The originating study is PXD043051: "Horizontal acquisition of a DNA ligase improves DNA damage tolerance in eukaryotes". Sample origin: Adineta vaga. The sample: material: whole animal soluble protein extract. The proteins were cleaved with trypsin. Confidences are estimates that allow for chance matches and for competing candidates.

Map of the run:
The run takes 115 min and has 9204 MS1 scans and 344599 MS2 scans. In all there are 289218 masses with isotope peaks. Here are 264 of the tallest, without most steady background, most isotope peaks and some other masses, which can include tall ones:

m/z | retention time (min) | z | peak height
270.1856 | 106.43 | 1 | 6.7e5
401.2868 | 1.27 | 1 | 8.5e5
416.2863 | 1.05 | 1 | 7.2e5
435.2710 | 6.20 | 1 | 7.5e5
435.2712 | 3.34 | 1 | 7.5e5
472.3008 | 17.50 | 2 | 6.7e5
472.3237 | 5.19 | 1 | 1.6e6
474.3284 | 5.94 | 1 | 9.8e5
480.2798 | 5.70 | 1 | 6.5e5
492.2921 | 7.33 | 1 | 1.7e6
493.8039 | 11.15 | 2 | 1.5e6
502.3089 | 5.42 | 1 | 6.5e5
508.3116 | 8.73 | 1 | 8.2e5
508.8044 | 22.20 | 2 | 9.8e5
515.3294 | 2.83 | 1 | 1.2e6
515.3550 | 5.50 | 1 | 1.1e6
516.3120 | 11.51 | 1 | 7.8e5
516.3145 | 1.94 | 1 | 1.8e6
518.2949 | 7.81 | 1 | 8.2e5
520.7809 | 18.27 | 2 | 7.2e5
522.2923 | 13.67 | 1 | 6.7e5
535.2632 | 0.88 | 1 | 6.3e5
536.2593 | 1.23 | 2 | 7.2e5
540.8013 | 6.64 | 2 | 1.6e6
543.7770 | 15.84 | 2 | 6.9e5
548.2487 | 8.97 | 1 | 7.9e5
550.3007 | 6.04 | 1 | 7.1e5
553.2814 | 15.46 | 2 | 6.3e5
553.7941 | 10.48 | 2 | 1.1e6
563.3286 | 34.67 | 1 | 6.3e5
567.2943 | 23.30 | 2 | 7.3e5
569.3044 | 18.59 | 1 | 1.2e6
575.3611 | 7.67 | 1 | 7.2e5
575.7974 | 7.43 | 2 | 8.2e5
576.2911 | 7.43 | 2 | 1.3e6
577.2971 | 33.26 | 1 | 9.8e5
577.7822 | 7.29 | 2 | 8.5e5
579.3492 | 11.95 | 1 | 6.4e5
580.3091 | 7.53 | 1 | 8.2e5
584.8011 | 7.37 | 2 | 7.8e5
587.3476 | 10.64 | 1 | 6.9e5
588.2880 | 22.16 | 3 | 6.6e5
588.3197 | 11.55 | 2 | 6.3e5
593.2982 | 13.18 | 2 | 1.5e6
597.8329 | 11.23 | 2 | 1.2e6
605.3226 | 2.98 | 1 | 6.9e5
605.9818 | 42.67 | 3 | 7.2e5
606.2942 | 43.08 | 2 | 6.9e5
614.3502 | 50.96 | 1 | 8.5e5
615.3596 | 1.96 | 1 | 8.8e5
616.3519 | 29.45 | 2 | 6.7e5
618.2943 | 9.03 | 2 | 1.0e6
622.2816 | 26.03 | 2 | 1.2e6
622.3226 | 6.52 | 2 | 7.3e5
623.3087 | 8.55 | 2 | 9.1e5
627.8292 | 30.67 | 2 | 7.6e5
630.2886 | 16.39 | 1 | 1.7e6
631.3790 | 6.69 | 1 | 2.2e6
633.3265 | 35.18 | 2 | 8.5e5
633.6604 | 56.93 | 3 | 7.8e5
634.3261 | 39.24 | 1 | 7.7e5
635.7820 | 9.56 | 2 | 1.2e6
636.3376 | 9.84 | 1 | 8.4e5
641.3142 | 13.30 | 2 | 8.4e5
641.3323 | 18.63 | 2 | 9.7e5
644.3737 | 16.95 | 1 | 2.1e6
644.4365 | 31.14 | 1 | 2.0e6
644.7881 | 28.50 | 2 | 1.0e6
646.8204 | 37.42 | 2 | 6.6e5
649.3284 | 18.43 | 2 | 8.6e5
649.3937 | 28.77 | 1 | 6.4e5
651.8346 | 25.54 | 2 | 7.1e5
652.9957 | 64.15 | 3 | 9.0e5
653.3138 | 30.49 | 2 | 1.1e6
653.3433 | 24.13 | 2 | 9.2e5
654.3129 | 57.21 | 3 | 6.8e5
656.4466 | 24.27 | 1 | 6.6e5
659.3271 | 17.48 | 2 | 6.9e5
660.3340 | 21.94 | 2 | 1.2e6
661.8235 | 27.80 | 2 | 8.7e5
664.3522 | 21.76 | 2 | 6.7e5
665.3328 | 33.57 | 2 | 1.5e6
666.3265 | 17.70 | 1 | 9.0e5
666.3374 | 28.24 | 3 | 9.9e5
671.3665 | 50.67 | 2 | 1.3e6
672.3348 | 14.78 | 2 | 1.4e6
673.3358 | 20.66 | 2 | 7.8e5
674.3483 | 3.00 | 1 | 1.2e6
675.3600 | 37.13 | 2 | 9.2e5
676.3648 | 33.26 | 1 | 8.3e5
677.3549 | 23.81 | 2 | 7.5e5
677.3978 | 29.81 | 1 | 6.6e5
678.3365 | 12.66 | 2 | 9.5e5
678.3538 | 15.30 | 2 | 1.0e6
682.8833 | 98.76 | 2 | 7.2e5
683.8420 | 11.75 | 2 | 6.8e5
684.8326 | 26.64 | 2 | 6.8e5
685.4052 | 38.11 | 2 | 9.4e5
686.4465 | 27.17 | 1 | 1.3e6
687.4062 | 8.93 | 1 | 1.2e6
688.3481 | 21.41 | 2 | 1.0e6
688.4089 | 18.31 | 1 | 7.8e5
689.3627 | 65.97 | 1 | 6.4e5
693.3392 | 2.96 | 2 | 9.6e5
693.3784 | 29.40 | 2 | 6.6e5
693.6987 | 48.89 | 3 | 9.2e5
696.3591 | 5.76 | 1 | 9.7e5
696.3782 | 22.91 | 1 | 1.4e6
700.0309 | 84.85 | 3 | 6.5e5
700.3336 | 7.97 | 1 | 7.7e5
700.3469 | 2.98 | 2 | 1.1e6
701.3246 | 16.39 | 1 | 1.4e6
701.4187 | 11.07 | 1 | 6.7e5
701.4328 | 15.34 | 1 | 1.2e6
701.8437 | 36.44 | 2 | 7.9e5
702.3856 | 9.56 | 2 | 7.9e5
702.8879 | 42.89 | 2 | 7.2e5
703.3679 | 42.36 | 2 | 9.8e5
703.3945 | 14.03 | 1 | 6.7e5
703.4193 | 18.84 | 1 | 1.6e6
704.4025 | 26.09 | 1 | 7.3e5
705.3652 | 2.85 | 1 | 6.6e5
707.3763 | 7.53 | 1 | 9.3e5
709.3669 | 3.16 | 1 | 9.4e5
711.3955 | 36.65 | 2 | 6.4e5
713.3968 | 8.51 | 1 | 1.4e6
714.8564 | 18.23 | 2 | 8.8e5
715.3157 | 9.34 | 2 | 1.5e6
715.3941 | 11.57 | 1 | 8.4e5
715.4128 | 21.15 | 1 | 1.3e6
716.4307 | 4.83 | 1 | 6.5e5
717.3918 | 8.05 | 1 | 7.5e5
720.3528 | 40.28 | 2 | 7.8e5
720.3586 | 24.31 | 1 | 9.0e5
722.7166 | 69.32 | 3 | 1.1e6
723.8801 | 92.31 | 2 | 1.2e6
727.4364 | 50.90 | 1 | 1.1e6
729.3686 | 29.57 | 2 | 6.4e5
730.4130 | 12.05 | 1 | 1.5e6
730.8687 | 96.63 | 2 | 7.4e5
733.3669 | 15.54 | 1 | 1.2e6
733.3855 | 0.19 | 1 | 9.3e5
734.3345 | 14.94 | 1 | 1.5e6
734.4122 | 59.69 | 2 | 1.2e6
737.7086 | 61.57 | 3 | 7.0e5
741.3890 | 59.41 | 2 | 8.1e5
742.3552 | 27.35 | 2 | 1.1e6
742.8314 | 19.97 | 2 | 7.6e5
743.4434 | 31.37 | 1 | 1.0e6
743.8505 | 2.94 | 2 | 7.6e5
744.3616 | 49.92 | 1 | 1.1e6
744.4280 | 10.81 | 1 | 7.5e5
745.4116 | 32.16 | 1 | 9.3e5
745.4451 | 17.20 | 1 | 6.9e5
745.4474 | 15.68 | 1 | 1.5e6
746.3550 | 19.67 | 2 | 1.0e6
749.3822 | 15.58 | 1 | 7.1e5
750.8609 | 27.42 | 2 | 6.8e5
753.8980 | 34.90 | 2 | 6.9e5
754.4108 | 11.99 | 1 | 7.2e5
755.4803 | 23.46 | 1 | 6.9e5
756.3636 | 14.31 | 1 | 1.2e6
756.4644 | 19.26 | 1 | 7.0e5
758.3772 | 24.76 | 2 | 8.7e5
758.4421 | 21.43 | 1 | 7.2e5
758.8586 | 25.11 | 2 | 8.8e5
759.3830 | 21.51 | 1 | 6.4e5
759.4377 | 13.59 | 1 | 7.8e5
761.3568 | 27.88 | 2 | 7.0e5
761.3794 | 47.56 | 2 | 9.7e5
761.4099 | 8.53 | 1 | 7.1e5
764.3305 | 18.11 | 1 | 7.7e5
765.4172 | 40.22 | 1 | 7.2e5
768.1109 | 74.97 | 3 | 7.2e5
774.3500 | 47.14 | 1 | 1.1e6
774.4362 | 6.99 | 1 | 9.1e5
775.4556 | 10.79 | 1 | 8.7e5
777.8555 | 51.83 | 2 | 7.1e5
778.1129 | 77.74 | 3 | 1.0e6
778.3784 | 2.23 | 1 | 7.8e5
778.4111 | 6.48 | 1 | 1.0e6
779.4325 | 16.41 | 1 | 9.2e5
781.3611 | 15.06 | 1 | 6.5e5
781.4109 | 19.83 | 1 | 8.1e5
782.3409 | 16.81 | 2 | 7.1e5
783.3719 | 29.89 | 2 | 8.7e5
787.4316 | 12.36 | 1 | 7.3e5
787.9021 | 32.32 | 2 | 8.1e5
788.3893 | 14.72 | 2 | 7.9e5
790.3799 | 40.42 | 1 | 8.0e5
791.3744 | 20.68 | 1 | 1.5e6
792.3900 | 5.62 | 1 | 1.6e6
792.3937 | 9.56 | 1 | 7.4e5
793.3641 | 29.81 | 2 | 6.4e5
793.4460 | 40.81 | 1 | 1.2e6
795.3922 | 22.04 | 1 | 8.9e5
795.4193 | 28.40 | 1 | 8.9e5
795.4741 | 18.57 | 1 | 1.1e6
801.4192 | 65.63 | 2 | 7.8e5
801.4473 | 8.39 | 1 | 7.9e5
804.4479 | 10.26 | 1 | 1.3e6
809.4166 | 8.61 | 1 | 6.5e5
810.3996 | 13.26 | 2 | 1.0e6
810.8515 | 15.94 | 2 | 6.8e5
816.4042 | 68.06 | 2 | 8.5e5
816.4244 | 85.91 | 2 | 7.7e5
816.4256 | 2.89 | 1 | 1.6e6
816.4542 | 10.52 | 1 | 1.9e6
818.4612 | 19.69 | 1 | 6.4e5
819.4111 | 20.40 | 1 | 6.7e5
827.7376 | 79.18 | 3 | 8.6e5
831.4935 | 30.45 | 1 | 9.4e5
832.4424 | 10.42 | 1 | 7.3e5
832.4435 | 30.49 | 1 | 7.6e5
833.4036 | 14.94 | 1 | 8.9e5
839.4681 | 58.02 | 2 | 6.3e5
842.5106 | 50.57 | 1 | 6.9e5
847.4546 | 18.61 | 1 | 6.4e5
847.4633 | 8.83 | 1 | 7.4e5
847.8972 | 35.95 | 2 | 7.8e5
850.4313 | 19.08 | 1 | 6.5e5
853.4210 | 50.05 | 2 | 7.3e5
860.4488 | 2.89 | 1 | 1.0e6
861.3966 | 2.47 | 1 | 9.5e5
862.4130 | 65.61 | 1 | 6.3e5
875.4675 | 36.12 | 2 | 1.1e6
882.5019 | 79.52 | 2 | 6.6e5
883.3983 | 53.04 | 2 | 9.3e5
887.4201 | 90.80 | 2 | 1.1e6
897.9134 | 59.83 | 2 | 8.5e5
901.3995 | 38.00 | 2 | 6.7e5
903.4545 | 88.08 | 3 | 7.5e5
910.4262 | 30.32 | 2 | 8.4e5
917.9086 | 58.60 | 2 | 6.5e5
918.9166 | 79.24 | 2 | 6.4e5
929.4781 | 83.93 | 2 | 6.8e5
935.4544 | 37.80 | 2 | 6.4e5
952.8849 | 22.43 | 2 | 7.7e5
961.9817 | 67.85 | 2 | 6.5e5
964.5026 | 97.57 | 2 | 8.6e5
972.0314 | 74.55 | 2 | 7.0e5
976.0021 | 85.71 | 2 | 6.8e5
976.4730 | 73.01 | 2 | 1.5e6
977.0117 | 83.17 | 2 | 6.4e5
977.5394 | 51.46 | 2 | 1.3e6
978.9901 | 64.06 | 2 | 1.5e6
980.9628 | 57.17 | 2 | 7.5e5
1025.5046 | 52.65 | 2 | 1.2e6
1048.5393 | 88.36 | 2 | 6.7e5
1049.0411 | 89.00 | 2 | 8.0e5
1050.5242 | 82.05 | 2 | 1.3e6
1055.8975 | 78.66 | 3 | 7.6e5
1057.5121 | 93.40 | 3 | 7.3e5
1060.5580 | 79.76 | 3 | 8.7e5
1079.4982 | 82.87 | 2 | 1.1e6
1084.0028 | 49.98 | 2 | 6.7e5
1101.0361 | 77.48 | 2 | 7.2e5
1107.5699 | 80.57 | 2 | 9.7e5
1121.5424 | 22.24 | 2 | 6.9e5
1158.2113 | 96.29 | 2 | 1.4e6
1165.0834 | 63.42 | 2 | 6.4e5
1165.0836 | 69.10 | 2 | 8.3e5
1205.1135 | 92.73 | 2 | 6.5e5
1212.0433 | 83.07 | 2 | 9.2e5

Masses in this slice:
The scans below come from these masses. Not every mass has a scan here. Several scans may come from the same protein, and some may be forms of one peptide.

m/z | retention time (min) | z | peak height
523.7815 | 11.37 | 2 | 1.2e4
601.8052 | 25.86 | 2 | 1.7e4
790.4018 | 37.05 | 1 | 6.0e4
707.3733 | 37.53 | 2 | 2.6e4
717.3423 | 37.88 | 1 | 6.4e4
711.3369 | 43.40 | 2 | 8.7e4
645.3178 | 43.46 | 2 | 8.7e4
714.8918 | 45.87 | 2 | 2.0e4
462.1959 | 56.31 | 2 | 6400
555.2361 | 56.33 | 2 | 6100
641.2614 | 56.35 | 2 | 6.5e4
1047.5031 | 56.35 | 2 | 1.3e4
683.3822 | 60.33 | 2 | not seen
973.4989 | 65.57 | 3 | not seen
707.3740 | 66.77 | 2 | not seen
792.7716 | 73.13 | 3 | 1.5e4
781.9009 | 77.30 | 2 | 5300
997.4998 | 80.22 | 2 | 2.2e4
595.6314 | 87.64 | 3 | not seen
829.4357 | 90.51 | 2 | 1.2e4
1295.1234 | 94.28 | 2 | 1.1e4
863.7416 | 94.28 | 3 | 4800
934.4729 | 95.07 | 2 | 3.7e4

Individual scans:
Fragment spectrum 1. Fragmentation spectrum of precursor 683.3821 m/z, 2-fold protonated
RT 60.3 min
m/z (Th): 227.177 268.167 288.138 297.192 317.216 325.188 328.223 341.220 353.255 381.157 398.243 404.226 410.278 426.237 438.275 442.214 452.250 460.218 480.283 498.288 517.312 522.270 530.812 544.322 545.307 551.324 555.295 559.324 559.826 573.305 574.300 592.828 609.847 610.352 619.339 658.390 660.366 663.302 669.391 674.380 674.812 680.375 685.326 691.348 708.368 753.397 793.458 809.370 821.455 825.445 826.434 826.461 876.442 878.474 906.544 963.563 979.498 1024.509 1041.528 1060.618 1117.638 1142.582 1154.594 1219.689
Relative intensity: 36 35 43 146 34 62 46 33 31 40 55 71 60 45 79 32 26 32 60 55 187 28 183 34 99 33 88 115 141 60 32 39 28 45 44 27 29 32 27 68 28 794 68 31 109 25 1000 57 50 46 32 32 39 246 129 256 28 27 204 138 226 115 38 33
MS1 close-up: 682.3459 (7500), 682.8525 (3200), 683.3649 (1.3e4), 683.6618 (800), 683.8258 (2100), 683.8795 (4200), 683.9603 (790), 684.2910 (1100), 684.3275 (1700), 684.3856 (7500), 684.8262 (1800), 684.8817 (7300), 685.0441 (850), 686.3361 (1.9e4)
Peak identities: 404.226 (y3 +QTR), 517.312 (y4 +I), 680.375 (y5 +Y), 793.458 (y6 +I), 906.544 (y7 +I), 963.563 (y8 +G), 1060.618 (y9 +P), 530.812 (y9 2+), 1117.638 (y10 +G), 559.324 (y10 2+), 609.847 (y11 2+ +T), 460.218 (b5), 573.305 (b6 +I), 288.138 (b3-H2O), 442.214 (b5-H2O), 555.295 (b6-H2O), 545.307 (a6), 674.380 (p-H2O 2+), 227.177 (II internal), 268.167 (PGI internal), 325.188 (GPGI internal), 559.826 (y10 2+ 13C)
Peptide: FTGPGIIYIQTR (99%)
Source protein: Altered inheritance of mitochondria protein 24, mitochondrial (IZO911_LOCUS26877, A0A814U6T2, Adineta steineri)

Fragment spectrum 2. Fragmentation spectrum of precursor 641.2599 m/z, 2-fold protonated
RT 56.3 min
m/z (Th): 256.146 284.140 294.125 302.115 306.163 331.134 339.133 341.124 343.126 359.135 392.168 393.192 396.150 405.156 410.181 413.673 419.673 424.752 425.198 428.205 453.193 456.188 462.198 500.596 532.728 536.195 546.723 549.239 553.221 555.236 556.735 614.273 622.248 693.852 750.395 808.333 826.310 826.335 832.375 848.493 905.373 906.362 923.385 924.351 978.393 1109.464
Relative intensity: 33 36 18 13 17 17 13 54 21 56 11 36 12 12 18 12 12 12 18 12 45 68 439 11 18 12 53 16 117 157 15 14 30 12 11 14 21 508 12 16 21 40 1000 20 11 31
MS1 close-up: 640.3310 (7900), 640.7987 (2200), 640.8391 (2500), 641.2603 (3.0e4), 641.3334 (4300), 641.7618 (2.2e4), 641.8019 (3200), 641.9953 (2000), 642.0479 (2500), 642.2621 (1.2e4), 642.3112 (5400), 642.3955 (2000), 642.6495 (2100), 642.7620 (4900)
Peak identities: 306.163 (y2 +MR), 393.192 (y3 +S), 553.221 (y4 +C[+57.0215]), 826.335 (y6 +WS), 413.673 (y6 2+), 923.385 (y7 +P), 462.198 (y7 2+), 1109.464 (y8 +W), 555.236 (y8 2+), 359.135 (b3 +GDW), 456.188 (b4 +P), 536.195 (y4-NH3), 622.248 (y5-H2O), 808.333 (y6-H2O), 405.156 (y6-NH3 2+), 905.373 (y7-H2O), 906.362 (y7-NH3), 453.193 (y7-H2O 2+), 546.723 (y8-NH3 2+), 341.124 (b3-H2O), 256.146 (WP-CO internal), 284.140 (WP internal), 302.115 (DW internal)
Peptide: GDWPWSC[+57.0215]SMR (99%)
Source protein: Peptidase S1 domain-containing protein (BJG266_LOCUS12523, A0A814CDS5, Adineta steineri)

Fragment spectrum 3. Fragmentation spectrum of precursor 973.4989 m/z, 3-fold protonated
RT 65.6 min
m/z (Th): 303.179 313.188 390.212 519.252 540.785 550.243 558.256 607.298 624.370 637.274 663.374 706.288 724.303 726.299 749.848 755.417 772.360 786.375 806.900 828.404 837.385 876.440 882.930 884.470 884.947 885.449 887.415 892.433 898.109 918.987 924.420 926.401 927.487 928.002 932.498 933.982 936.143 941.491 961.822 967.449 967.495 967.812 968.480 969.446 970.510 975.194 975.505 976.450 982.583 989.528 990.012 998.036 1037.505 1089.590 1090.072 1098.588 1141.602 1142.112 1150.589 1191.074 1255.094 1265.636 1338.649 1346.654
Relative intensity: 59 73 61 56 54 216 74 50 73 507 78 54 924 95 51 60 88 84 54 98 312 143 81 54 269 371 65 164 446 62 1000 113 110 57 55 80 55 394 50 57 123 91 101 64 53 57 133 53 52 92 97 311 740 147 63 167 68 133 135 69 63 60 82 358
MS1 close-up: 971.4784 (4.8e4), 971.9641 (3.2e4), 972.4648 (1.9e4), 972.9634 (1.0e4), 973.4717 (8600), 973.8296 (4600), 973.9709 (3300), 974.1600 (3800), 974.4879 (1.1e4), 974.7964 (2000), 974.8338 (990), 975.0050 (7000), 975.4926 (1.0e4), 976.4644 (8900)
Peak identities: 303.179 (y2 +QR), 390.212 (y3 +S), 550.243 (y4 +C[+57.0215]), 637.274 (y5 +S), 724.303 (y6 +S), 837.385 (y7 +L), 924.420 (y8 +S), 1037.505 (y9 +L), 519.252 (y9 2+), 1150.589 (y10 +I), 1265.636 (y11 +N[+0.9840]), 706.288 (y6-H2O), 932.498 (b17-NH3 2+), 967.495 (p-NH3 3+)
Peptide: LIPAKPLTMNTQETNN[+0.9840]ILSLSSC[+57.0215]SQR at M+1 (45%); or LIPAKPLTMN[+0.9840]TQETNNILSLSSC[+57.0215]SQR at M+1 (20%); or LIPAKPLTMNTQETN[+0.9840]NILSLSSC[+57.0215]SQR at M+1 (15%); or LIPAKPLTMNTQ[+0.9840]ETNNILSLSSC[+57.0215]SQR at M+1 (5%)
Source protein: Conserved oligomeric Golgi complex subunit 1 (EDS130_LOCUS13619, A0A814F361, Adineta ricciae)

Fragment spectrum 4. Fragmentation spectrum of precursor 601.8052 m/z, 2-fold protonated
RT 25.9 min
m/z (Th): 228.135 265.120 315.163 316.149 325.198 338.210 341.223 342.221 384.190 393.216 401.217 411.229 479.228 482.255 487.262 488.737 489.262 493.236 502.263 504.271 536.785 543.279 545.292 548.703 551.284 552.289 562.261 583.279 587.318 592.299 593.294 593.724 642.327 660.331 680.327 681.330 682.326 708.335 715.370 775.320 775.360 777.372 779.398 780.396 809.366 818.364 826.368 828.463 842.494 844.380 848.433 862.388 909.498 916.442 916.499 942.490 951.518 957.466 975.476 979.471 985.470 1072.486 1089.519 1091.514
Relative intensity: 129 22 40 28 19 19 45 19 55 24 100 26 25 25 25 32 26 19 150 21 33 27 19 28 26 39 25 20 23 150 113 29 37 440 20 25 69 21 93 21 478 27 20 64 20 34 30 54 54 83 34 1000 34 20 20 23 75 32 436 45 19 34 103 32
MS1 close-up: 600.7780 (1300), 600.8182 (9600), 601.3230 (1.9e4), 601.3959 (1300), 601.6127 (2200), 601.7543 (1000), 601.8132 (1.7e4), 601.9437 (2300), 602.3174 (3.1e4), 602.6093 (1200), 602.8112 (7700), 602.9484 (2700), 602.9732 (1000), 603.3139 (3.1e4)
Peak identities: 401.217 (y3 +PER), 502.263 (y4 +T), 660.331 (y6 +GT), 775.360 (y7 +D), 862.388 (y8 +S), 975.476 (y9 +I), 1089.519 (y10 +N), 228.135 (b2 +IN), 341.223 (b3 +I), 543.279 (b5 +SD), 384.190 (y3-NH3), 642.327 (y6-H2O), 844.380 (y8-H2O), 957.466 (y9-H2O), 1072.486 (y10-NH3), 583.279 (b6-NH3), 593.294 (p-NH3 2+), 316.149 (ISD internal)
Peptide: INISDGTTPER (99%)
Source protein: K Homology domain-containing protein (EDS130_LOCUS4125, A0A816DZR4, Adineta ricciae)

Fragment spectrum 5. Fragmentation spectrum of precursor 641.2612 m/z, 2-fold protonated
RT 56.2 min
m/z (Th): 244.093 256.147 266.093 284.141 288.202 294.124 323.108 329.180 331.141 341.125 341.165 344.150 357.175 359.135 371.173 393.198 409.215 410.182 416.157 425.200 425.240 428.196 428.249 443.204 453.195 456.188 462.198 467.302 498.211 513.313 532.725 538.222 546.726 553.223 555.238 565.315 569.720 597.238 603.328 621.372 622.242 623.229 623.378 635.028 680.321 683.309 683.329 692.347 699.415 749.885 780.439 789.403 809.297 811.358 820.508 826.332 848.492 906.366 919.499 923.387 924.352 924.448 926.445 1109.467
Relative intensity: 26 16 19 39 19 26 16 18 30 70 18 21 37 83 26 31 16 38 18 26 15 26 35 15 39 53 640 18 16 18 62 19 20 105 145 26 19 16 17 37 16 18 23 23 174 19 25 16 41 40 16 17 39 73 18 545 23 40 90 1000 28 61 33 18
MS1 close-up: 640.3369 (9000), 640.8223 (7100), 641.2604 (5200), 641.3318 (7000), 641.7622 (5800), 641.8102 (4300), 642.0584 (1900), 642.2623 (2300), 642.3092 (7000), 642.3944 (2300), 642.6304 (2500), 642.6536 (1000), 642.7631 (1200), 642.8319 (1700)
Same precursor as scan 2 and at about the same time. The peaks in common include that scan's b3, b4, y4, y6, y7, y7 2+, y8 and y8 2+.
Peak identities: 553.223 (y4), 826.332 (y6 +WS), 923.387 (y7 +P), 462.198 (y7 2+), 1109.467 (y8 +W), 555.238 (y8 2+), 359.135 (b3 +GDW), 456.188 (b4 +P), 622.242 (y5-H2O), 623.229 (y5-NH3), 906.366 (y7-NH3), 453.195 (y7-H2O 2+), 546.726 (y8-NH3 2+), 341.125 (b3-H2O), 331.141 (a3), 428.196 (a4), 284.141 (WP internal), 371.173 (PWS internal)
Peptide: GDWPWSC[+57.0215]SMR (99%)
Source protein: Peptidase S1 domain-containing protein (BJG266_LOCUS12523, A0A814CDS5, Adineta steineri)

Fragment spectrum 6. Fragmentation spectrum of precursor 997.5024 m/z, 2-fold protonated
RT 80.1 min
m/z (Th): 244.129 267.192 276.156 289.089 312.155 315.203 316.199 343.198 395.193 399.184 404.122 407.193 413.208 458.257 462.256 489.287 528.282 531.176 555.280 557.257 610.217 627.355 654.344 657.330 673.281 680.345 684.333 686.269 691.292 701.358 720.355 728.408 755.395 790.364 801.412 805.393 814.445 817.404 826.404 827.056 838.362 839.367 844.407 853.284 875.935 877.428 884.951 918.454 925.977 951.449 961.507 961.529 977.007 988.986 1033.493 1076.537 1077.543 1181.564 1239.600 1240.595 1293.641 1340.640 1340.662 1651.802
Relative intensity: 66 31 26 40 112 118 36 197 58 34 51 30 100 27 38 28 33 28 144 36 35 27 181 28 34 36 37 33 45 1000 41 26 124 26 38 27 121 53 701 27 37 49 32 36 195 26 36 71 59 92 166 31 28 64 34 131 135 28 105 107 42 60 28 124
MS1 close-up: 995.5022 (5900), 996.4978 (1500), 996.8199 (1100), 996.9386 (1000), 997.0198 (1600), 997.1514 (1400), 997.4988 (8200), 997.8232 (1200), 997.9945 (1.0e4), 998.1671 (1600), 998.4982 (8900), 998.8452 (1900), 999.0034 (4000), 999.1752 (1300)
Peak identities: none
Peptide: no confident match

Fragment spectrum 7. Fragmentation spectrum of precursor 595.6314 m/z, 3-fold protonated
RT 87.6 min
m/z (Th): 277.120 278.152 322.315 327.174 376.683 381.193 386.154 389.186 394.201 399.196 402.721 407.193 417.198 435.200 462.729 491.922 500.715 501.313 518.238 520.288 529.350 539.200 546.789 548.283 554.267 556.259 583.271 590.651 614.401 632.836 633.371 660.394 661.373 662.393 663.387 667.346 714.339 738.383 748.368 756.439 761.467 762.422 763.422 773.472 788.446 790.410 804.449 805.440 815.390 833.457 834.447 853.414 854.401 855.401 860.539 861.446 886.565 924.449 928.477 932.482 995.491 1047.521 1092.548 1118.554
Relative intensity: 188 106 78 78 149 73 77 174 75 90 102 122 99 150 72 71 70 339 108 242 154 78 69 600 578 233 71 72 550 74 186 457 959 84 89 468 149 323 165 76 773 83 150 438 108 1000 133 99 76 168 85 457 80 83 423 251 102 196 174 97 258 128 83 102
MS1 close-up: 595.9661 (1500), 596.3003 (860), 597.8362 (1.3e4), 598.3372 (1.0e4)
Peak identities: 278.152 (y2 +MK), 407.193 (y3 +E), 554.267 (y4 +F), 667.346 (y5 +I), 738.383 (y6 +A), 853.414 (y7 +D), 924.449 (y8 +A), 462.729 (y8 2+), 995.491 (y9 +A), 435.200 (b3 +YRD), 548.283 (b4 +L), 661.373 (b5 +I), 790.410 (b6 +E), 861.446 (b7 +A), 932.482 (b8 +A), 1047.521 (b9 +D), 1118.554 (b10 +A), 389.186 (y3-H2O), 520.288 (a4), 633.371 (a5), 833.457 (a7), 277.120 (FE internal)
Peptide: YRDLIEAADAIFEMK (99%)
Source protein: Conserved oligomeric Golgi complex subunit 1 (EDS130_LOCUS13619, A0A814F361, Adineta ricciae)

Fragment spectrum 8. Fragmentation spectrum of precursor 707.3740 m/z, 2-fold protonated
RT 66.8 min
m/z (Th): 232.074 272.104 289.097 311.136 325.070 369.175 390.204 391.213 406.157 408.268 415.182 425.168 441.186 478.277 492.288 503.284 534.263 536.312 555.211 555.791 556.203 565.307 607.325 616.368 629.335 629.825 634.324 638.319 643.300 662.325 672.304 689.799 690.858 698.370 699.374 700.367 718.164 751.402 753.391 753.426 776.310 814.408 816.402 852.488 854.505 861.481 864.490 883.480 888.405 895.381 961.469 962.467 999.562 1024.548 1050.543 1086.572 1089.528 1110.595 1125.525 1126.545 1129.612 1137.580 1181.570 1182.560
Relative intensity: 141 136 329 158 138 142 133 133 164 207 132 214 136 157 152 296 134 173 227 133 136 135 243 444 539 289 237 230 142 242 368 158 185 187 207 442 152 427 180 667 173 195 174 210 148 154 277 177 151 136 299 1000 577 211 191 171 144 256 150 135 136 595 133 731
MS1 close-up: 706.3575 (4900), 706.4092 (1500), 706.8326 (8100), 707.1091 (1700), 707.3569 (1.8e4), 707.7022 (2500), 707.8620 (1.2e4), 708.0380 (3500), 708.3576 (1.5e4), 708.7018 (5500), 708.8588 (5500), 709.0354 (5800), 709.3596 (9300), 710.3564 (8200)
Peak identities: 390.204 (y3 +NEK), 503.284 (y4 +L), 616.368 (y5 +L), 753.426 (y6 +H), 852.488 (y7 +V), 999.562 (y8 +F), 629.335 (y10 2+ +EQ[+0.9840]), 415.182 (b4), 1024.548 (b9), 634.324 (b11 2+ +NE), 1110.595 (y9-H2O), 555.791 (y9-H2O 2+), 643.300 (b6-H2O), 698.370 (p-H2O 2+), 478.277 (HLLN internal)
Peptide: GVEQ[+0.9840]FVHLLNEK (95%)
Source protein: Conserved oligomeric Golgi complex subunit 1 (EDS130_LOCUS13619, A0A814F361, Adineta ricciae)

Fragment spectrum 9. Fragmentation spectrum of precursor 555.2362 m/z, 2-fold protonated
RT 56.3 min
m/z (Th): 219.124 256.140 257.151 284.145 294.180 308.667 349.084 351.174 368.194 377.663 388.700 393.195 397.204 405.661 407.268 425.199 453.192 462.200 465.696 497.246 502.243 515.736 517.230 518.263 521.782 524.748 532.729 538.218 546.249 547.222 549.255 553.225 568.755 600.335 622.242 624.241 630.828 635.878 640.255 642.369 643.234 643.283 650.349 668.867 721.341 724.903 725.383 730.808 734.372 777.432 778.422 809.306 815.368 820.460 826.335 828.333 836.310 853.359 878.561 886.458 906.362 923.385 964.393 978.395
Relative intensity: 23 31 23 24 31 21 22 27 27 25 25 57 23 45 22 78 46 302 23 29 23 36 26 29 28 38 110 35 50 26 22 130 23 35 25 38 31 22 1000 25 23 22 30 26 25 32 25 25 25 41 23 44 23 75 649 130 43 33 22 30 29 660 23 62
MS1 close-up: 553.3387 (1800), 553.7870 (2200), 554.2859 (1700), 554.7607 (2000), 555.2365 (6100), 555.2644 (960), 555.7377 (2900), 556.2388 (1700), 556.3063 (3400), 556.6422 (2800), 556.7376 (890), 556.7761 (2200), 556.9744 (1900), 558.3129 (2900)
Compared with scan 2, the neutral mass is about 172.05 Da lighter. The two peak together, so the shorter may have broken off the longer in the ion source. Shared peaks include scan 2's y3, y4, y6, y7 and y7 2+. Shifted by that mass: scan 2's b4 to 284.145 (b2 here).
Peak identities: 393.195 (y3 +SMR), 553.225 (y4 +C[+57.0215]), 640.255 (y5 +S), 826.335 (y6 +W), 923.385 (y7 +P), 462.200 (y7 2+), 284.145 (b2 +WP), 622.242 (y5-H2O), 809.306 (y6-NH3), 906.362 (y7-NH3), 453.192 (y7-H2O 2+), 256.140 (a2)
Peptide: WPWSC[+57.0215]SMR (99%)
Source protein: Peptidase S1 domain-containing protein (BJG266_LOCUS12523, A0A814CDS5, Adineta steineri)

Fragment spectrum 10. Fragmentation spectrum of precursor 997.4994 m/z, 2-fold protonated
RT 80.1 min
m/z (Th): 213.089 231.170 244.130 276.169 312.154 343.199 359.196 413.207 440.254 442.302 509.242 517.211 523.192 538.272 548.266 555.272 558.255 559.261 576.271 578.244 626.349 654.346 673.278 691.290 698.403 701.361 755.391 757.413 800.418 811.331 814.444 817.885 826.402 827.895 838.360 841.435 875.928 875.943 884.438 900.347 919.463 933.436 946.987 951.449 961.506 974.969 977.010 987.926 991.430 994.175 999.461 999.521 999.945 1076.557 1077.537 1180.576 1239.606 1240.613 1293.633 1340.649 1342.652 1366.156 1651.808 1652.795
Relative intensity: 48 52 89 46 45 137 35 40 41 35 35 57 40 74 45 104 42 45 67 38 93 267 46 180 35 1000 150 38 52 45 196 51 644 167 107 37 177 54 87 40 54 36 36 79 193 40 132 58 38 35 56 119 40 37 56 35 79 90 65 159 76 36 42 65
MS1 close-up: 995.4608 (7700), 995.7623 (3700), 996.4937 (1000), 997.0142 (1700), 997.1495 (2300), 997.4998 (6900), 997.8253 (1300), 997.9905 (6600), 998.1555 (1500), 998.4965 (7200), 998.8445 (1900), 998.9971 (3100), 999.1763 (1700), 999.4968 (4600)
Peak identities: none
Peptide: no peptide assigned

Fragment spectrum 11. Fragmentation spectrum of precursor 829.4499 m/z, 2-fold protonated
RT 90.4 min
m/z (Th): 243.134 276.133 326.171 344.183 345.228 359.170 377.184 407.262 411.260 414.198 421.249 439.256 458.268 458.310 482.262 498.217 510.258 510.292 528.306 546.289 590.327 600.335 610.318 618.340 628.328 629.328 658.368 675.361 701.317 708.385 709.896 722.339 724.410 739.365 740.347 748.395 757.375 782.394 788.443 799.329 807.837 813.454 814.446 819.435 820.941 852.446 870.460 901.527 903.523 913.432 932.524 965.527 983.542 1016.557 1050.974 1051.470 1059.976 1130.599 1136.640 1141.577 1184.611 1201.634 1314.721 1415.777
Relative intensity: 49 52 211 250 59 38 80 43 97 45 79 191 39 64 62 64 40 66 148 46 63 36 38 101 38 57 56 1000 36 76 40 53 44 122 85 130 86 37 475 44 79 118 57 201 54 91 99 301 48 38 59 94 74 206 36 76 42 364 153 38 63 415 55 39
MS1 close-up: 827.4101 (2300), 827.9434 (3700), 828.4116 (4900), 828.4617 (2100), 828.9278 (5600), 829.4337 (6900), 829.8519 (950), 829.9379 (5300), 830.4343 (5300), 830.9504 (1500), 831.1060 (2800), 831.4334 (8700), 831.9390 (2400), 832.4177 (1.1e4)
Peak identities: 345.228 (y3 +IGR), 458.310 (y4 +I), 618.340 (y5 +C[+57.0215]), 675.361 (y6 +G), 788.443 (y7 +I), 901.527 (y8 +L), 1016.557 (y9 +D), 1130.599 (y10 +N), 1201.634 (y11 +A), 1314.721 (y12 +I), 1415.777 (y13 +T), 708.385 (y13 2+), 243.134 (b2 +EI), 344.183 (b3 +T), 528.306 (b5 +IA), 757.375 (b7 +ND), 870.460 (b8 +L), 983.542 (b9 +I), 1184.611 (y11-NH3), 326.171 (b3-H2O), 439.256 (b4-H2O), 510.292 (b5-H2O), 739.365 (b7-H2O), 740.347 (b7-NH3), 852.446 (b8-H2O), 965.527 (b9-H2O), 820.941 (p-NH3 2+), 414.198 (IAND internal)
Peptide: EITIANDLIGC[+57.0215]IIGR (99%)
Source protein: K Homology domain-containing protein (EDS130_LOCUS4125, A0A816DZR4, Adineta ricciae)

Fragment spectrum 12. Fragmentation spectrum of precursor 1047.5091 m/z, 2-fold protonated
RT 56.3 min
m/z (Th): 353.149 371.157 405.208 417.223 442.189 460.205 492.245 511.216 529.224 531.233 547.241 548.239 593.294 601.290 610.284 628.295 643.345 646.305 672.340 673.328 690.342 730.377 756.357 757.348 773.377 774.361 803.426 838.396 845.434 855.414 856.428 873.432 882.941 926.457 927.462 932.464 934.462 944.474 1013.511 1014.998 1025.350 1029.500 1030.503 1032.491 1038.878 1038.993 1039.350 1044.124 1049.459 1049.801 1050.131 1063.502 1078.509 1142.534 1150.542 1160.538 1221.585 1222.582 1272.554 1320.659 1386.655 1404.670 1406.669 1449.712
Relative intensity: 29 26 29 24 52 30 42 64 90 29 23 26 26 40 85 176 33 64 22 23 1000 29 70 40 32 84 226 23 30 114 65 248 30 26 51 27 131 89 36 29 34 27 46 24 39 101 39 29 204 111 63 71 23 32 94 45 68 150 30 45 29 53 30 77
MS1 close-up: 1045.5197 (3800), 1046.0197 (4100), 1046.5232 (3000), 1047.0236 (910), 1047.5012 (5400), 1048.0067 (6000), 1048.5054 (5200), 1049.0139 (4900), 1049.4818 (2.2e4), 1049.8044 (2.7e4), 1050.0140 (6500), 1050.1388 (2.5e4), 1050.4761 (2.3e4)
Peak identities: 405.208 (y3 +TER), 492.245 (y4 +S), 593.294 (y5 +T), 690.342 (y6 +P), 803.426 (y7 +L), 934.462 (y8 +M), 1063.502 (y9 +E), 1150.542 (y10 +S), 1221.585 (y11 +A), 1320.659 (y12 +V), 932.464 (y18 2+), 460.205 (b5), 547.241 (b6 +S), 646.305 (b7 +V), 774.361 (b8 +Q), 873.432 (b9 +V), 944.474 (b10 +A), 1160.538 (b12 +SE), 1404.670 (b14 +ML), 672.340 (y6-H2O), 673.328 (y6-NH3), 371.157 (b4-H2O), 442.189 (b5-H2O), 529.224 (b6-H2O), 628.295 (b7-H2O), 756.357 (b8-H2O), 757.348 (b8-NH3), 855.414 (b9-H2O), 926.457 (b10-H2O), 1142.534 (b12-H2O), 1386.655 (b14-H2O), 845.434 (a9), 1038.993 (p-NH3 2+)
Peptide: ETTGASVQVASEMLPTSTER (99%)
Source protein: K Homology domain-containing protein (EDS130_LOCUS4125, A0A816DZR4, Adineta ricciae)

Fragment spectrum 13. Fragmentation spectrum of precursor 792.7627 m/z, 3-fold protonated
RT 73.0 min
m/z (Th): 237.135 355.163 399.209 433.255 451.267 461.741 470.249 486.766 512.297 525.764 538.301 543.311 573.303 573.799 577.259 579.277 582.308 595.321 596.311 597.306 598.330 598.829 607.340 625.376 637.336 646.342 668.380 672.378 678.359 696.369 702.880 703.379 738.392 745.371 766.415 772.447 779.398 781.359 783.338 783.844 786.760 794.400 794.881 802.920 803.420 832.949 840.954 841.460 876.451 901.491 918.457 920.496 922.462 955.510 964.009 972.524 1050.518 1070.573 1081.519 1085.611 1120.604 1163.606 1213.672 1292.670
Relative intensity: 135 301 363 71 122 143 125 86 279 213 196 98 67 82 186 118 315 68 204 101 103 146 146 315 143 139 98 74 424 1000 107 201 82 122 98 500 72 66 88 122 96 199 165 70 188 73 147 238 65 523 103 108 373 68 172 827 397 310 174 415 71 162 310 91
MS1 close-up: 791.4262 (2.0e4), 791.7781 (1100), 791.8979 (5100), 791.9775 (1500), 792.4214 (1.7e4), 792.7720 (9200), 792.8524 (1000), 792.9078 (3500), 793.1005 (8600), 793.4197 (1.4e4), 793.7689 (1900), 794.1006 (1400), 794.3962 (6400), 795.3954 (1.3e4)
Peak identities: 399.209 (y3 +HSR), 512.297 (y4 +I), 625.376 (y5 +L), 772.447 (y6 +F), 901.491 (y7 +E), 972.524 (y8 +A), 486.766 (y8 2+), 1085.611 (y9 +L), 543.311 (y9 2+), 1213.672 (y10 +Q), 607.340 (y10 2+), 840.954 (y14 2+), 1070.573 (y19 2+), 237.135 (b2 +HV), 451.267 (b4 +TI), 538.301 (b5 +S), 595.321 (b6 +G), 696.369 (b7 +T), 922.462 (b9 +PE), 461.741 (b9 2+), 1050.518 (b10 +Q), 525.764 (b10 2+), 1163.606 (b11 +I), 582.308 (b11 2+), 646.342 (b12 2+ +Q), 702.880 (b13 2+ +L), 738.392 (b14 2+ +A), 802.920 (b15 2+ +E), 876.451 (b16 2+ +F), 955.510 (y8-NH3), 598.330 (y10-H2O 2+), 598.829 (y10-NH3 2+), 433.255 (b4-H2O), 678.359 (b7-H2O), 573.303 (b11-H2O 2+), 573.799 (b11-NH3 2+), 637.336 (b12-H2O 2+), 794.400 (b15-NH3 2+), 786.760 (p-H2O 3+), 355.163 (PEQ internal), 841.460 (y14 2+ 13C)
Peptide: HVTISGTPEQIQLAEFLIHSR (99%)
Source protein: K Homology domain-containing protein (EDS130_LOCUS4125, A0A816DZR4, Adineta ricciae)

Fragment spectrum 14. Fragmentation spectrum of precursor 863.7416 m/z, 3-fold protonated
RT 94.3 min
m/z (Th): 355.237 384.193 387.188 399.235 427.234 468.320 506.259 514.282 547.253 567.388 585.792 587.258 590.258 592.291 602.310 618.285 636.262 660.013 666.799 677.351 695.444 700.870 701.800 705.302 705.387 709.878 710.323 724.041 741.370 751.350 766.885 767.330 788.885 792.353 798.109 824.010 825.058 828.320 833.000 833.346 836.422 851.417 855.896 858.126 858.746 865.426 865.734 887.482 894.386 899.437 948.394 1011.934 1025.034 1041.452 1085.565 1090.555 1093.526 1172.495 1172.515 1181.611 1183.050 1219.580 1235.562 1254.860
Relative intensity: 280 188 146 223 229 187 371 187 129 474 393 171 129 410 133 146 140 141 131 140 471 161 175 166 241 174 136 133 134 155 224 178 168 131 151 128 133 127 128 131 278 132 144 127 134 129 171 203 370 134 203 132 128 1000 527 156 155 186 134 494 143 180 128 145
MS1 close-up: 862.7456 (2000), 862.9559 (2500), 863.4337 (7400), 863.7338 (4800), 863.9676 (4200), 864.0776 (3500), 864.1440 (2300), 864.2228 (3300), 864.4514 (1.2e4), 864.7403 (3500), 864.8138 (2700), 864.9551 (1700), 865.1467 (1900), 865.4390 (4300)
Peak identities: 506.259 (y4), 894.386 (y8), 1041.452 (y9 +F), 1172.495 (y10 +M), 701.800 (y12 2+ +ET), 1011.934 (y17 2+), 355.237 (b3 +LIQ), 468.320 (b4 +L), 567.388 (b5 +V), 695.444 (b6 +Q), 705.302 (y6-NH3)
Peptide: LIQLVQPTMYETMFDGDTPFDK (90%)
Source protein: tRNA-guanine(15) transglycosylase-like domain-containing protein (EDS130_LOCUS12212, A0A814D321, Adineta ricciae)

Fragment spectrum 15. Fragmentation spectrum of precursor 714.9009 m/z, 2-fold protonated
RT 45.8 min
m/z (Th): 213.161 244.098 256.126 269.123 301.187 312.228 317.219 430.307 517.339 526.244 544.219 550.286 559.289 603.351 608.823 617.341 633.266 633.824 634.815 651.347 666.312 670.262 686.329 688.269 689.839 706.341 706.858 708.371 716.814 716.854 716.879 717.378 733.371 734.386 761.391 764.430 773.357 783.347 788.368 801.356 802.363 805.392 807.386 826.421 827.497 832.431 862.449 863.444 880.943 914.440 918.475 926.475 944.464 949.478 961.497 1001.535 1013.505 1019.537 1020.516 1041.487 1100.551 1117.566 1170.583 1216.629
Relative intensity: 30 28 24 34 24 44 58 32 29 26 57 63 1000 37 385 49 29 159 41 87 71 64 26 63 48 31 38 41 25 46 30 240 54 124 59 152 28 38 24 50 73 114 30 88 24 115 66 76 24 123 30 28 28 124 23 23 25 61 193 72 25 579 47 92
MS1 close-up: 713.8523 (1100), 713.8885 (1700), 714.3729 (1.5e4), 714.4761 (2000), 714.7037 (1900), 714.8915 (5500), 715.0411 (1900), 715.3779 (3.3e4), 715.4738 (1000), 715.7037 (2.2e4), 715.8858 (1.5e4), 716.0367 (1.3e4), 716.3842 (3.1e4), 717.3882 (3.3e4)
Peak identities: 317.219 (y3 +IGK), 430.307 (y4 +I), 517.339 (y5 +S), 734.386 (y7 +C[+57.0215]G), 862.449 (y8 +Q), 949.478 (y9 +S), 1020.516 (y10 +A), 1117.566 (y11 +P), 559.289 (y11 2+), 1216.629 (y12 +V), 608.823 (y12 2+), 213.161 (b2 +LV), 312.228 (b3 +V), 1100.551 (y11-NH3), 550.286 (y11-H2O 2+), 544.219 (PASQC[+57.0215] internal)
Peptide: LVVPASQC[+57.0215]GSIIGK (99%)
Source protein: K Homology domain-containing protein (EDS130_LOCUS4125, A0A816DZR4, Adineta ricciae)

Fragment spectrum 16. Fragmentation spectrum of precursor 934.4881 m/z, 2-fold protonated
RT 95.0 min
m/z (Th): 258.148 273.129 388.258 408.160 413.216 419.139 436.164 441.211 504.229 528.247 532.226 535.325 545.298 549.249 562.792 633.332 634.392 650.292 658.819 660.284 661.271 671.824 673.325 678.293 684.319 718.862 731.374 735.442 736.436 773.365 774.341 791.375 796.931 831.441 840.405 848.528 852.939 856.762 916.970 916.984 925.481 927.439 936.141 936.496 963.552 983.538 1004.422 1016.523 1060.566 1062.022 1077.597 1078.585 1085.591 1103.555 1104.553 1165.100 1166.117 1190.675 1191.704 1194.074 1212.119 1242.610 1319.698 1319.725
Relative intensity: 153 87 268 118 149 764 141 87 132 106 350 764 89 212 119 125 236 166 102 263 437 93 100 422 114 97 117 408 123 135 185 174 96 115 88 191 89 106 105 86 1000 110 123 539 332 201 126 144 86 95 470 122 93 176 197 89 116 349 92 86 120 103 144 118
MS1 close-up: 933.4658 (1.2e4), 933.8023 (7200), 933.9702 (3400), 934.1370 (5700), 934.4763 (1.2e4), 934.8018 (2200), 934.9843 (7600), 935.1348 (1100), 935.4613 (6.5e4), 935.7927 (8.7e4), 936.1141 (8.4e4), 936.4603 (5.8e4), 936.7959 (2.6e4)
Peak identities: 388.258 (y3 +LQK), 535.325 (y4 +F), 634.392 (y5 +V), 735.442 (y6 +T), 848.528 (y7 +L), 963.552 (y8 +D), 1077.597 (y9 +N), 1190.675 (y10 +L), 1319.725 (y11 +E), 796.931 (y13 2+ +C[+57.0215]L), 436.164 (b3 +QFC[+57.0215]), 549.249 (b4 +L), 678.293 (b5 +E), 791.375 (b6 +L), 258.148 (y2-NH3), 1060.566 (y9-NH3), 419.139 (b3-NH3), 532.226 (b4-NH3), 660.284 (b5-H2O), 661.271 (b5-NH3), 773.365 (b6-H2O), 774.341 (b6-NH3), 925.481 (p-H2O 2+)
Peptide: QFC[+57.0215]LELNDLTVFLQK (99%)
Source protein: Uncharacterized protein (EDS130_LOCUS3804, A0A814NZU8, Adineta ricciae)
Probably mixed in: MFELELSWVGQLNDGK (2+, m/z 933.46): 408.160 (b3), 731.374 (y7), 1016.523 (y9), 1103.555 (y10)

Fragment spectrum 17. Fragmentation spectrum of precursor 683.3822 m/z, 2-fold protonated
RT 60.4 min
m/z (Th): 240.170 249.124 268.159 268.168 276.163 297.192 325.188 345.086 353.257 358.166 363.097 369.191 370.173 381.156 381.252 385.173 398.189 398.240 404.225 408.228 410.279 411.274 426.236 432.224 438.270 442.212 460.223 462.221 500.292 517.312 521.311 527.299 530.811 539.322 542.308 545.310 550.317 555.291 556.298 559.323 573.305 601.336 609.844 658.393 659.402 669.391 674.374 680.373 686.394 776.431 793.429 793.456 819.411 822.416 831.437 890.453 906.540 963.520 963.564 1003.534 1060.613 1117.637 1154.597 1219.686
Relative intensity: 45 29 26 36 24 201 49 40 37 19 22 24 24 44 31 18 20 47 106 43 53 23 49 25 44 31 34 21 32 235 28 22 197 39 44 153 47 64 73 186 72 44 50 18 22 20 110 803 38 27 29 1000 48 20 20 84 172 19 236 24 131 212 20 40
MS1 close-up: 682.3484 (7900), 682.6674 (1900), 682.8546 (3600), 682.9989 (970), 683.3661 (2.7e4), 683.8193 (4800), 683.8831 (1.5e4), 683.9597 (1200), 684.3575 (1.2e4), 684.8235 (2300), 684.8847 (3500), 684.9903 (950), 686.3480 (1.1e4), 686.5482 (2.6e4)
Same precursor as scan 1 and at about the same time. Recurring here: scan 1's y6, y7, y8, y9, y9 2+, y10, y10 2+ and y11 2+.
Peak identities: 276.163 (y2 +TR), 404.225 (y3 +Q), 517.312 (y4 +I), 680.373 (y5 +Y), 793.456 (y6 +I), 906.540 (y7 +I), 963.564 (y8 +G), 1060.613 (y9 +P), 530.811 (y9 2+), 1117.637 (y10 +G), 559.323 (y10 2+), 609.844 (y11 2+ +T), 249.124 (b2 +FT), 460.223 (b5 +GPG), 573.305 (b6 +I), 686.394 (b7 +I), 776.431 (y6-NH3), 550.317 (y10-H2O 2+), 601.336 (y11-NH3 2+), 442.212 (b5-H2O), 555.291 (b6-H2O), 831.437 (b8-H2O), 432.224 (a5), 545.310 (a6), 658.393 (a7), 674.374 (p-H2O 2+), 325.188 (GPGI internal), 381.252 (PGII internal)
Peptide: FTGPGIIYIQTR (99%)
Source protein: Altered inheritance of mitochondria protein 24, mitochondrial (IZO911_LOCUS26877, A0A814U6T2, Adineta steineri)

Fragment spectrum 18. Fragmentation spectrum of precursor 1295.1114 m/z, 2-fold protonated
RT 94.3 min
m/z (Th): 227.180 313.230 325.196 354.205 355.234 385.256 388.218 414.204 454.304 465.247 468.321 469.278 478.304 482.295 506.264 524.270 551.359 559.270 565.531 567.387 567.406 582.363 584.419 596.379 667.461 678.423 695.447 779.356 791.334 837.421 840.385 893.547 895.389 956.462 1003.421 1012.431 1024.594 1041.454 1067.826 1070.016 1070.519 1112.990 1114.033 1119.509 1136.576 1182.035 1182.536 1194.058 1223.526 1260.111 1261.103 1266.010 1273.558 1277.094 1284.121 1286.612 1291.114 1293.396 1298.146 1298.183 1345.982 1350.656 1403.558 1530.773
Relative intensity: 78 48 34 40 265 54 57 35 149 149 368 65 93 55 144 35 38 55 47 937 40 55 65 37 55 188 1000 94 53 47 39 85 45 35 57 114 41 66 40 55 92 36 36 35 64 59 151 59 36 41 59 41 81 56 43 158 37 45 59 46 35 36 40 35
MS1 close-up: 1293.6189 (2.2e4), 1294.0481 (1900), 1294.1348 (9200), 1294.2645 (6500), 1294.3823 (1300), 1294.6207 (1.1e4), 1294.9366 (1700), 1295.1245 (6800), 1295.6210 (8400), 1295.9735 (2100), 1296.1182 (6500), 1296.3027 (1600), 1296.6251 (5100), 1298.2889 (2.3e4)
Same neutral mass as scan 14, at another charge and at about the same time. The peaks in common include that scan's b3, b4, b5, b6, y4 and y9.
Peak identities: 506.264 (y4), 779.356 (y7 +GDT), 1041.454 (y9 +FD), 1273.558 (y11 +TM), 1182.035 (y20 2+), 355.234 (b3 +LIQ), 468.321 (b4 +L), 567.387 (b5 +V), 695.447 (b6 +Q), 893.547 (b8 +PT), 1024.594 (b9 +M), 1003.421 (y17-NH3 2+), 678.423 (b6-NH3), 1530.773 (b13-H2O), 1286.612 (p-NH3 2+), 454.304 (IQLV internal), 469.278 (QLVQ internal), 1182.536 (y20 2+ 13C)
Peptide: LIQLVQPTMYETMFDGDTPFDK (99%)
Source protein: tRNA-guanine(15) transglycosylase-like domain-containing protein (EDS130_LOCUS12212, A0A814D321, Adineta ricciae)

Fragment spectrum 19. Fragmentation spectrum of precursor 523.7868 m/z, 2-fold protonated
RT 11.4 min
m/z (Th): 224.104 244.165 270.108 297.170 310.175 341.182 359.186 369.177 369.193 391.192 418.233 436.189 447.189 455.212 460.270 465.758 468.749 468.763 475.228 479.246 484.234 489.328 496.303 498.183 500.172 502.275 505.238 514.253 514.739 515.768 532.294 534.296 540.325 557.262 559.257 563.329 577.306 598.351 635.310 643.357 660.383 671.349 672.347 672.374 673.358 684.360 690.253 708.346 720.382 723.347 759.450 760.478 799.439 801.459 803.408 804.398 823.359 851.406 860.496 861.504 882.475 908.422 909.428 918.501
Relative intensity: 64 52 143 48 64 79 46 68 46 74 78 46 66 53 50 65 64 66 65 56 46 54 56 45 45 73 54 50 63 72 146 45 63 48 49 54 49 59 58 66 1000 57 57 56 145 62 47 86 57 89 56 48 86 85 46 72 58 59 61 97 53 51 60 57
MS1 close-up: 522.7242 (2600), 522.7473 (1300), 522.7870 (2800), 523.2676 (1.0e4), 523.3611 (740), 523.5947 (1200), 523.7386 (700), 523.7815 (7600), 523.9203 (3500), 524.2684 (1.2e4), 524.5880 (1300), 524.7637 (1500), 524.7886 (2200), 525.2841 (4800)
Peak identities: 244.165 (y2 +PK), 563.329 (y4 +YR), 660.383 (y5 +P), 759.450 (y6 +V), 860.496 (y7 +T), 484.234 (b5), 803.408 (b7 +YR), 643.357 (y5-NH3), 270.108 (b3-H2O), 369.177 (b4-H2O)
Peptide: GETVPYRPK (85%)
Source protein: K Homology domain-containing protein (EDS130_LOCUS4125, A0A816DZR4, Adineta ricciae)

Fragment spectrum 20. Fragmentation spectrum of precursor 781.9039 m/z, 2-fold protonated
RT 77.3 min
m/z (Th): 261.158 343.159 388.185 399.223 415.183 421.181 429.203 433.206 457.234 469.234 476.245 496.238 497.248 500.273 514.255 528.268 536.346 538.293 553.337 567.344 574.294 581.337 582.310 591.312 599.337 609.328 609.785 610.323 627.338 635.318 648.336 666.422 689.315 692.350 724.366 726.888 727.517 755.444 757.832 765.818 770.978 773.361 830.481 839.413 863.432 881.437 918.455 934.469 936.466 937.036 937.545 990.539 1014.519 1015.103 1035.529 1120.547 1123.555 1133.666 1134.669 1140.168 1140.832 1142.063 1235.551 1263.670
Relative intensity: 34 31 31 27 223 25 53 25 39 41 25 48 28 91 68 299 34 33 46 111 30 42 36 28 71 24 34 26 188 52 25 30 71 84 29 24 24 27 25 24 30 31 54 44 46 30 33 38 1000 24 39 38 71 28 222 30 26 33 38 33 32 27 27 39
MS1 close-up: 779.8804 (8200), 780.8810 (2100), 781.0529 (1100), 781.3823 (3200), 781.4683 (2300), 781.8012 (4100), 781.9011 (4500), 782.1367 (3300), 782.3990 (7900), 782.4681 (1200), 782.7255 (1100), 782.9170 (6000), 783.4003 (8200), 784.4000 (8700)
Peak identities: 692.350 (y6), 839.413 (y7 +F), 936.466 (y8 +P), 1035.529 (y9 +V), 1263.670 (y11 +DL), 415.183 (b4), 528.268 (b5 +L), 627.338 (b6 +V), 918.455 (y8-H2O), 609.328 (b6-H2O), 500.273 (a5), 689.315 (PFTLDD internal)
Peptide: AEVDLVPFTLDDTK (90%)
Source protein: Uncharacterized protein (EDS130_LOCUS20967, A0A813YIJ7, Adineta ricciae)

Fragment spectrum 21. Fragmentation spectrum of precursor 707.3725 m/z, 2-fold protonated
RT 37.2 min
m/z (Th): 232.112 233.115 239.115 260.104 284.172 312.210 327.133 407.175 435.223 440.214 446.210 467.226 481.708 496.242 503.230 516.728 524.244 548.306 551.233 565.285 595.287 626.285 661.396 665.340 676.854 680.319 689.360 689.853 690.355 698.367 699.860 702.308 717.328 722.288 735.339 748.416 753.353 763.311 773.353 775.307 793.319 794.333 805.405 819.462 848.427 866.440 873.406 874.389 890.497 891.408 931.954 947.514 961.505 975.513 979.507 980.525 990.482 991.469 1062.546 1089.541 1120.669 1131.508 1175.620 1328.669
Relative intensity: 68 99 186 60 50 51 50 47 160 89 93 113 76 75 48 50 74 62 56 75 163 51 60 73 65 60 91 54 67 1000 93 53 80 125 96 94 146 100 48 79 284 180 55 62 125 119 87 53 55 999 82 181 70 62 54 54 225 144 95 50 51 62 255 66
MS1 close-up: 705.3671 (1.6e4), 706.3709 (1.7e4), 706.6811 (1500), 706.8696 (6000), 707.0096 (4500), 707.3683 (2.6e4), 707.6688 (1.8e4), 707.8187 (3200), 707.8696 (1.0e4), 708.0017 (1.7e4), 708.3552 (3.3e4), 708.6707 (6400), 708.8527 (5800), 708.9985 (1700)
Peak identities: 435.223 (y4), 548.306 (y5 +L), 661.396 (y6 +L), 748.416 (y7 +S), 819.462 (y8 +A), 890.497 (y9 +A), 947.514 (y10 +G), 1062.546 (y11 +D), 1175.620 (y12 +L), 239.115 (b2 +HT), 467.226 (b4 +LD), 524.244 (b5 +G), 595.287 (b6 +A), 753.353 (b8 +AS), 866.440 (b9 +L), 735.339 (b8-H2O), 848.427 (b9-H2O), 961.505 (b10-H2O), 698.367 (p-H2O 2+)
Peptide: HTLDGAASLLNSSK (99%)
Source protein: Uncharacterized protein (EDS130_LOCUS3804, A0A814NZU8, Adineta ricciae)

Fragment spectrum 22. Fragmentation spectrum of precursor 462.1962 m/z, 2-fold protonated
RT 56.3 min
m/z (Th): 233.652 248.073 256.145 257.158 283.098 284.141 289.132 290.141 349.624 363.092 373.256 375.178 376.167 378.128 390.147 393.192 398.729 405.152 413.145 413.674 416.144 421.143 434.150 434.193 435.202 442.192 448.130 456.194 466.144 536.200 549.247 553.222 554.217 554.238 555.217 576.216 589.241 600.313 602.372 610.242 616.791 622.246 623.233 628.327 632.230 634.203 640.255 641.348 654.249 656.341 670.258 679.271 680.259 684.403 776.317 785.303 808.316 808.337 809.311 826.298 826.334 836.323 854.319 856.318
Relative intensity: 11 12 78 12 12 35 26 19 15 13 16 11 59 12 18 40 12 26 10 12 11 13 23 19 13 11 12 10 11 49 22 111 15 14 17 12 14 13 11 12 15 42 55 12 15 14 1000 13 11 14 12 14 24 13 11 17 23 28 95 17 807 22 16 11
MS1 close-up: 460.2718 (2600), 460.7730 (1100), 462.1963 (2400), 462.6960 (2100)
Compared with scan 9, this peptide measures about 186.08 Da lighter. The two peak together, so the shorter may have broken off the longer in the ion source. Recurring here: scan 9's y3, y4, y5 and y6.
Peak identities: 393.192 (y3 +SMR), 553.222 (y4 +C[+57.0215]), 640.255 (y5 +S), 826.334 (y6 +W), 413.674 (y6 2+), 284.141 (b2 +PW), 289.132 (y2-NH3), 375.178 (y3-H2O), 376.167 (y3-NH3), 536.200 (y4-NH3), 622.246 (y5-H2O), 623.233 (y5-NH3), 809.311 (y6-NH3), 256.145 (a2), 434.150 (WSC[+57.0215] internal), 466.144 (SC[+57.0215]SM internal)
Peptide: PWSC[+57.0215]SMR (98%)
Source protein: Peptidase S1 domain-containing protein (BJG266_LOCUS12523, A0A814CDS5, Adineta steineri)

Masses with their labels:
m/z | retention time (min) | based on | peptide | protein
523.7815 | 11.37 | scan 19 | GETVPYRPK | K Homology domain-containing protein (A0A816DZR4)
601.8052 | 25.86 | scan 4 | INISDGTTPER | K Homology domain-containing protein (A0A816DZR4)
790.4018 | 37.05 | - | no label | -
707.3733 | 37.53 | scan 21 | HTLDGAASLLNSSK | Uncharacterized protein (A0A814NZU8)
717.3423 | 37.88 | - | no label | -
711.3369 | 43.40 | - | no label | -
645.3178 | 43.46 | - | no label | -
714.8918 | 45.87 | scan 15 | LVVPASQC[+57.0215]GSIIGK | K Homology domain-containing protein (A0A816DZR4)
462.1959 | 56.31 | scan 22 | PWSC[+57.0215]SMR | Peptidase S1 domain-containing protein (A0A814CDS5)
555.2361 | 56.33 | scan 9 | WPWSC[+57.0215]SMR | Peptidase S1 domain-containing protein (A0A814CDS5)
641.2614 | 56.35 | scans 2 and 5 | GDWPWSC[+57.0215]SMR | Peptidase S1 domain-containing protein (A0A814CDS5)
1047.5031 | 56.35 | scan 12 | ETTGASVQVASEMLPTSTER | K Homology domain-containing protein (A0A816DZR4)
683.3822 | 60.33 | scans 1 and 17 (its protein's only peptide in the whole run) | FTGPGIIYIQTR | Altered inheritance of mitochondria protein 24, mitochondrial (A0A814U6T2) (rests on one peptide)
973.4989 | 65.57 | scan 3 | LIPAKPLTMNTQETNN[+0.9840]ILSLSSC[+57.0215]SQR at M+1 (uncertain) | Conserved oligomeric Golgi complex subunit 1 (A0A814F361)
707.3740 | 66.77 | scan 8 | GVEQ[+0.9840]FVHLLNEK | Conserved oligomeric Golgi complex subunit 1 (A0A814F361)
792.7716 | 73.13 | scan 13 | HVTISGTPEQIQLAEFLIHSR | K Homology domain-containing protein (A0A816DZR4)
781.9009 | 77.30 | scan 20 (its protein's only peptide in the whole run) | AEVDLVPFTLDDTK | Uncharacterized protein (A0A813YIJ7) (rests on one peptide)
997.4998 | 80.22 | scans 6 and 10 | no label | -
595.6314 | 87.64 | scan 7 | YRDLIEAADAIFEMK | Conserved oligomeric Golgi complex subunit 1 (A0A814F361)
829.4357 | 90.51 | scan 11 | EITIANDLIGC[+57.0215]IIGR | K Homology domain-containing protein (A0A816DZR4)
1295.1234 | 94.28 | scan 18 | LIQLVQPTMYETMFDGDTPFDK | tRNA-guanine(15) transglycosylase-like domain-containing protein (A0A814D321)
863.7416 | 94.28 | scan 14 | LIQLVQPTMYETMFDGDTPFDK | tRNA-guanine(15) transglycosylase-like domain-containing protein (A0A814D321)
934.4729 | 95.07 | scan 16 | QFC[+57.0215]LELNDLTVFLQK | Uncharacterized protein (A0A814NZU8)

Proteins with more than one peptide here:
- Scans 2, 5, 9 and 22: 3 peptides of Peptidase S1 domain-containing protein (BJG266_LOCUS12523, A0A814CDS5, Adineta steineri). These scans cover residues 48-57 of its 277 residues.
- Scans 3, 7 and 8: 3 peptides of Conserved oligomeric Golgi complex subunit 1 (EDS130_LOCUS13619, A0A814F361, Adineta ricciae). These scans cover residues 46-60, 65-76 and 862-887 of its 958 residues.
- Scans 4, 11, 12, 13, 15 and 19: 6 peptides of K Homology domain-containing protein (EDS130_LOCUS4125, A0A816DZR4, Adineta ricciae). These scans cover residues 80-90, 130-143, 153-172, 201-209, 279-293 and 322-342 of its 354 residues.
- Scans 16 and 21: 2 peptides of Uncharacterized protein (EDS130_LOCUS3804, A0A814NZU8, Adineta ricciae). These scans cover residues 97-111 and 148-161 of its 274 residues.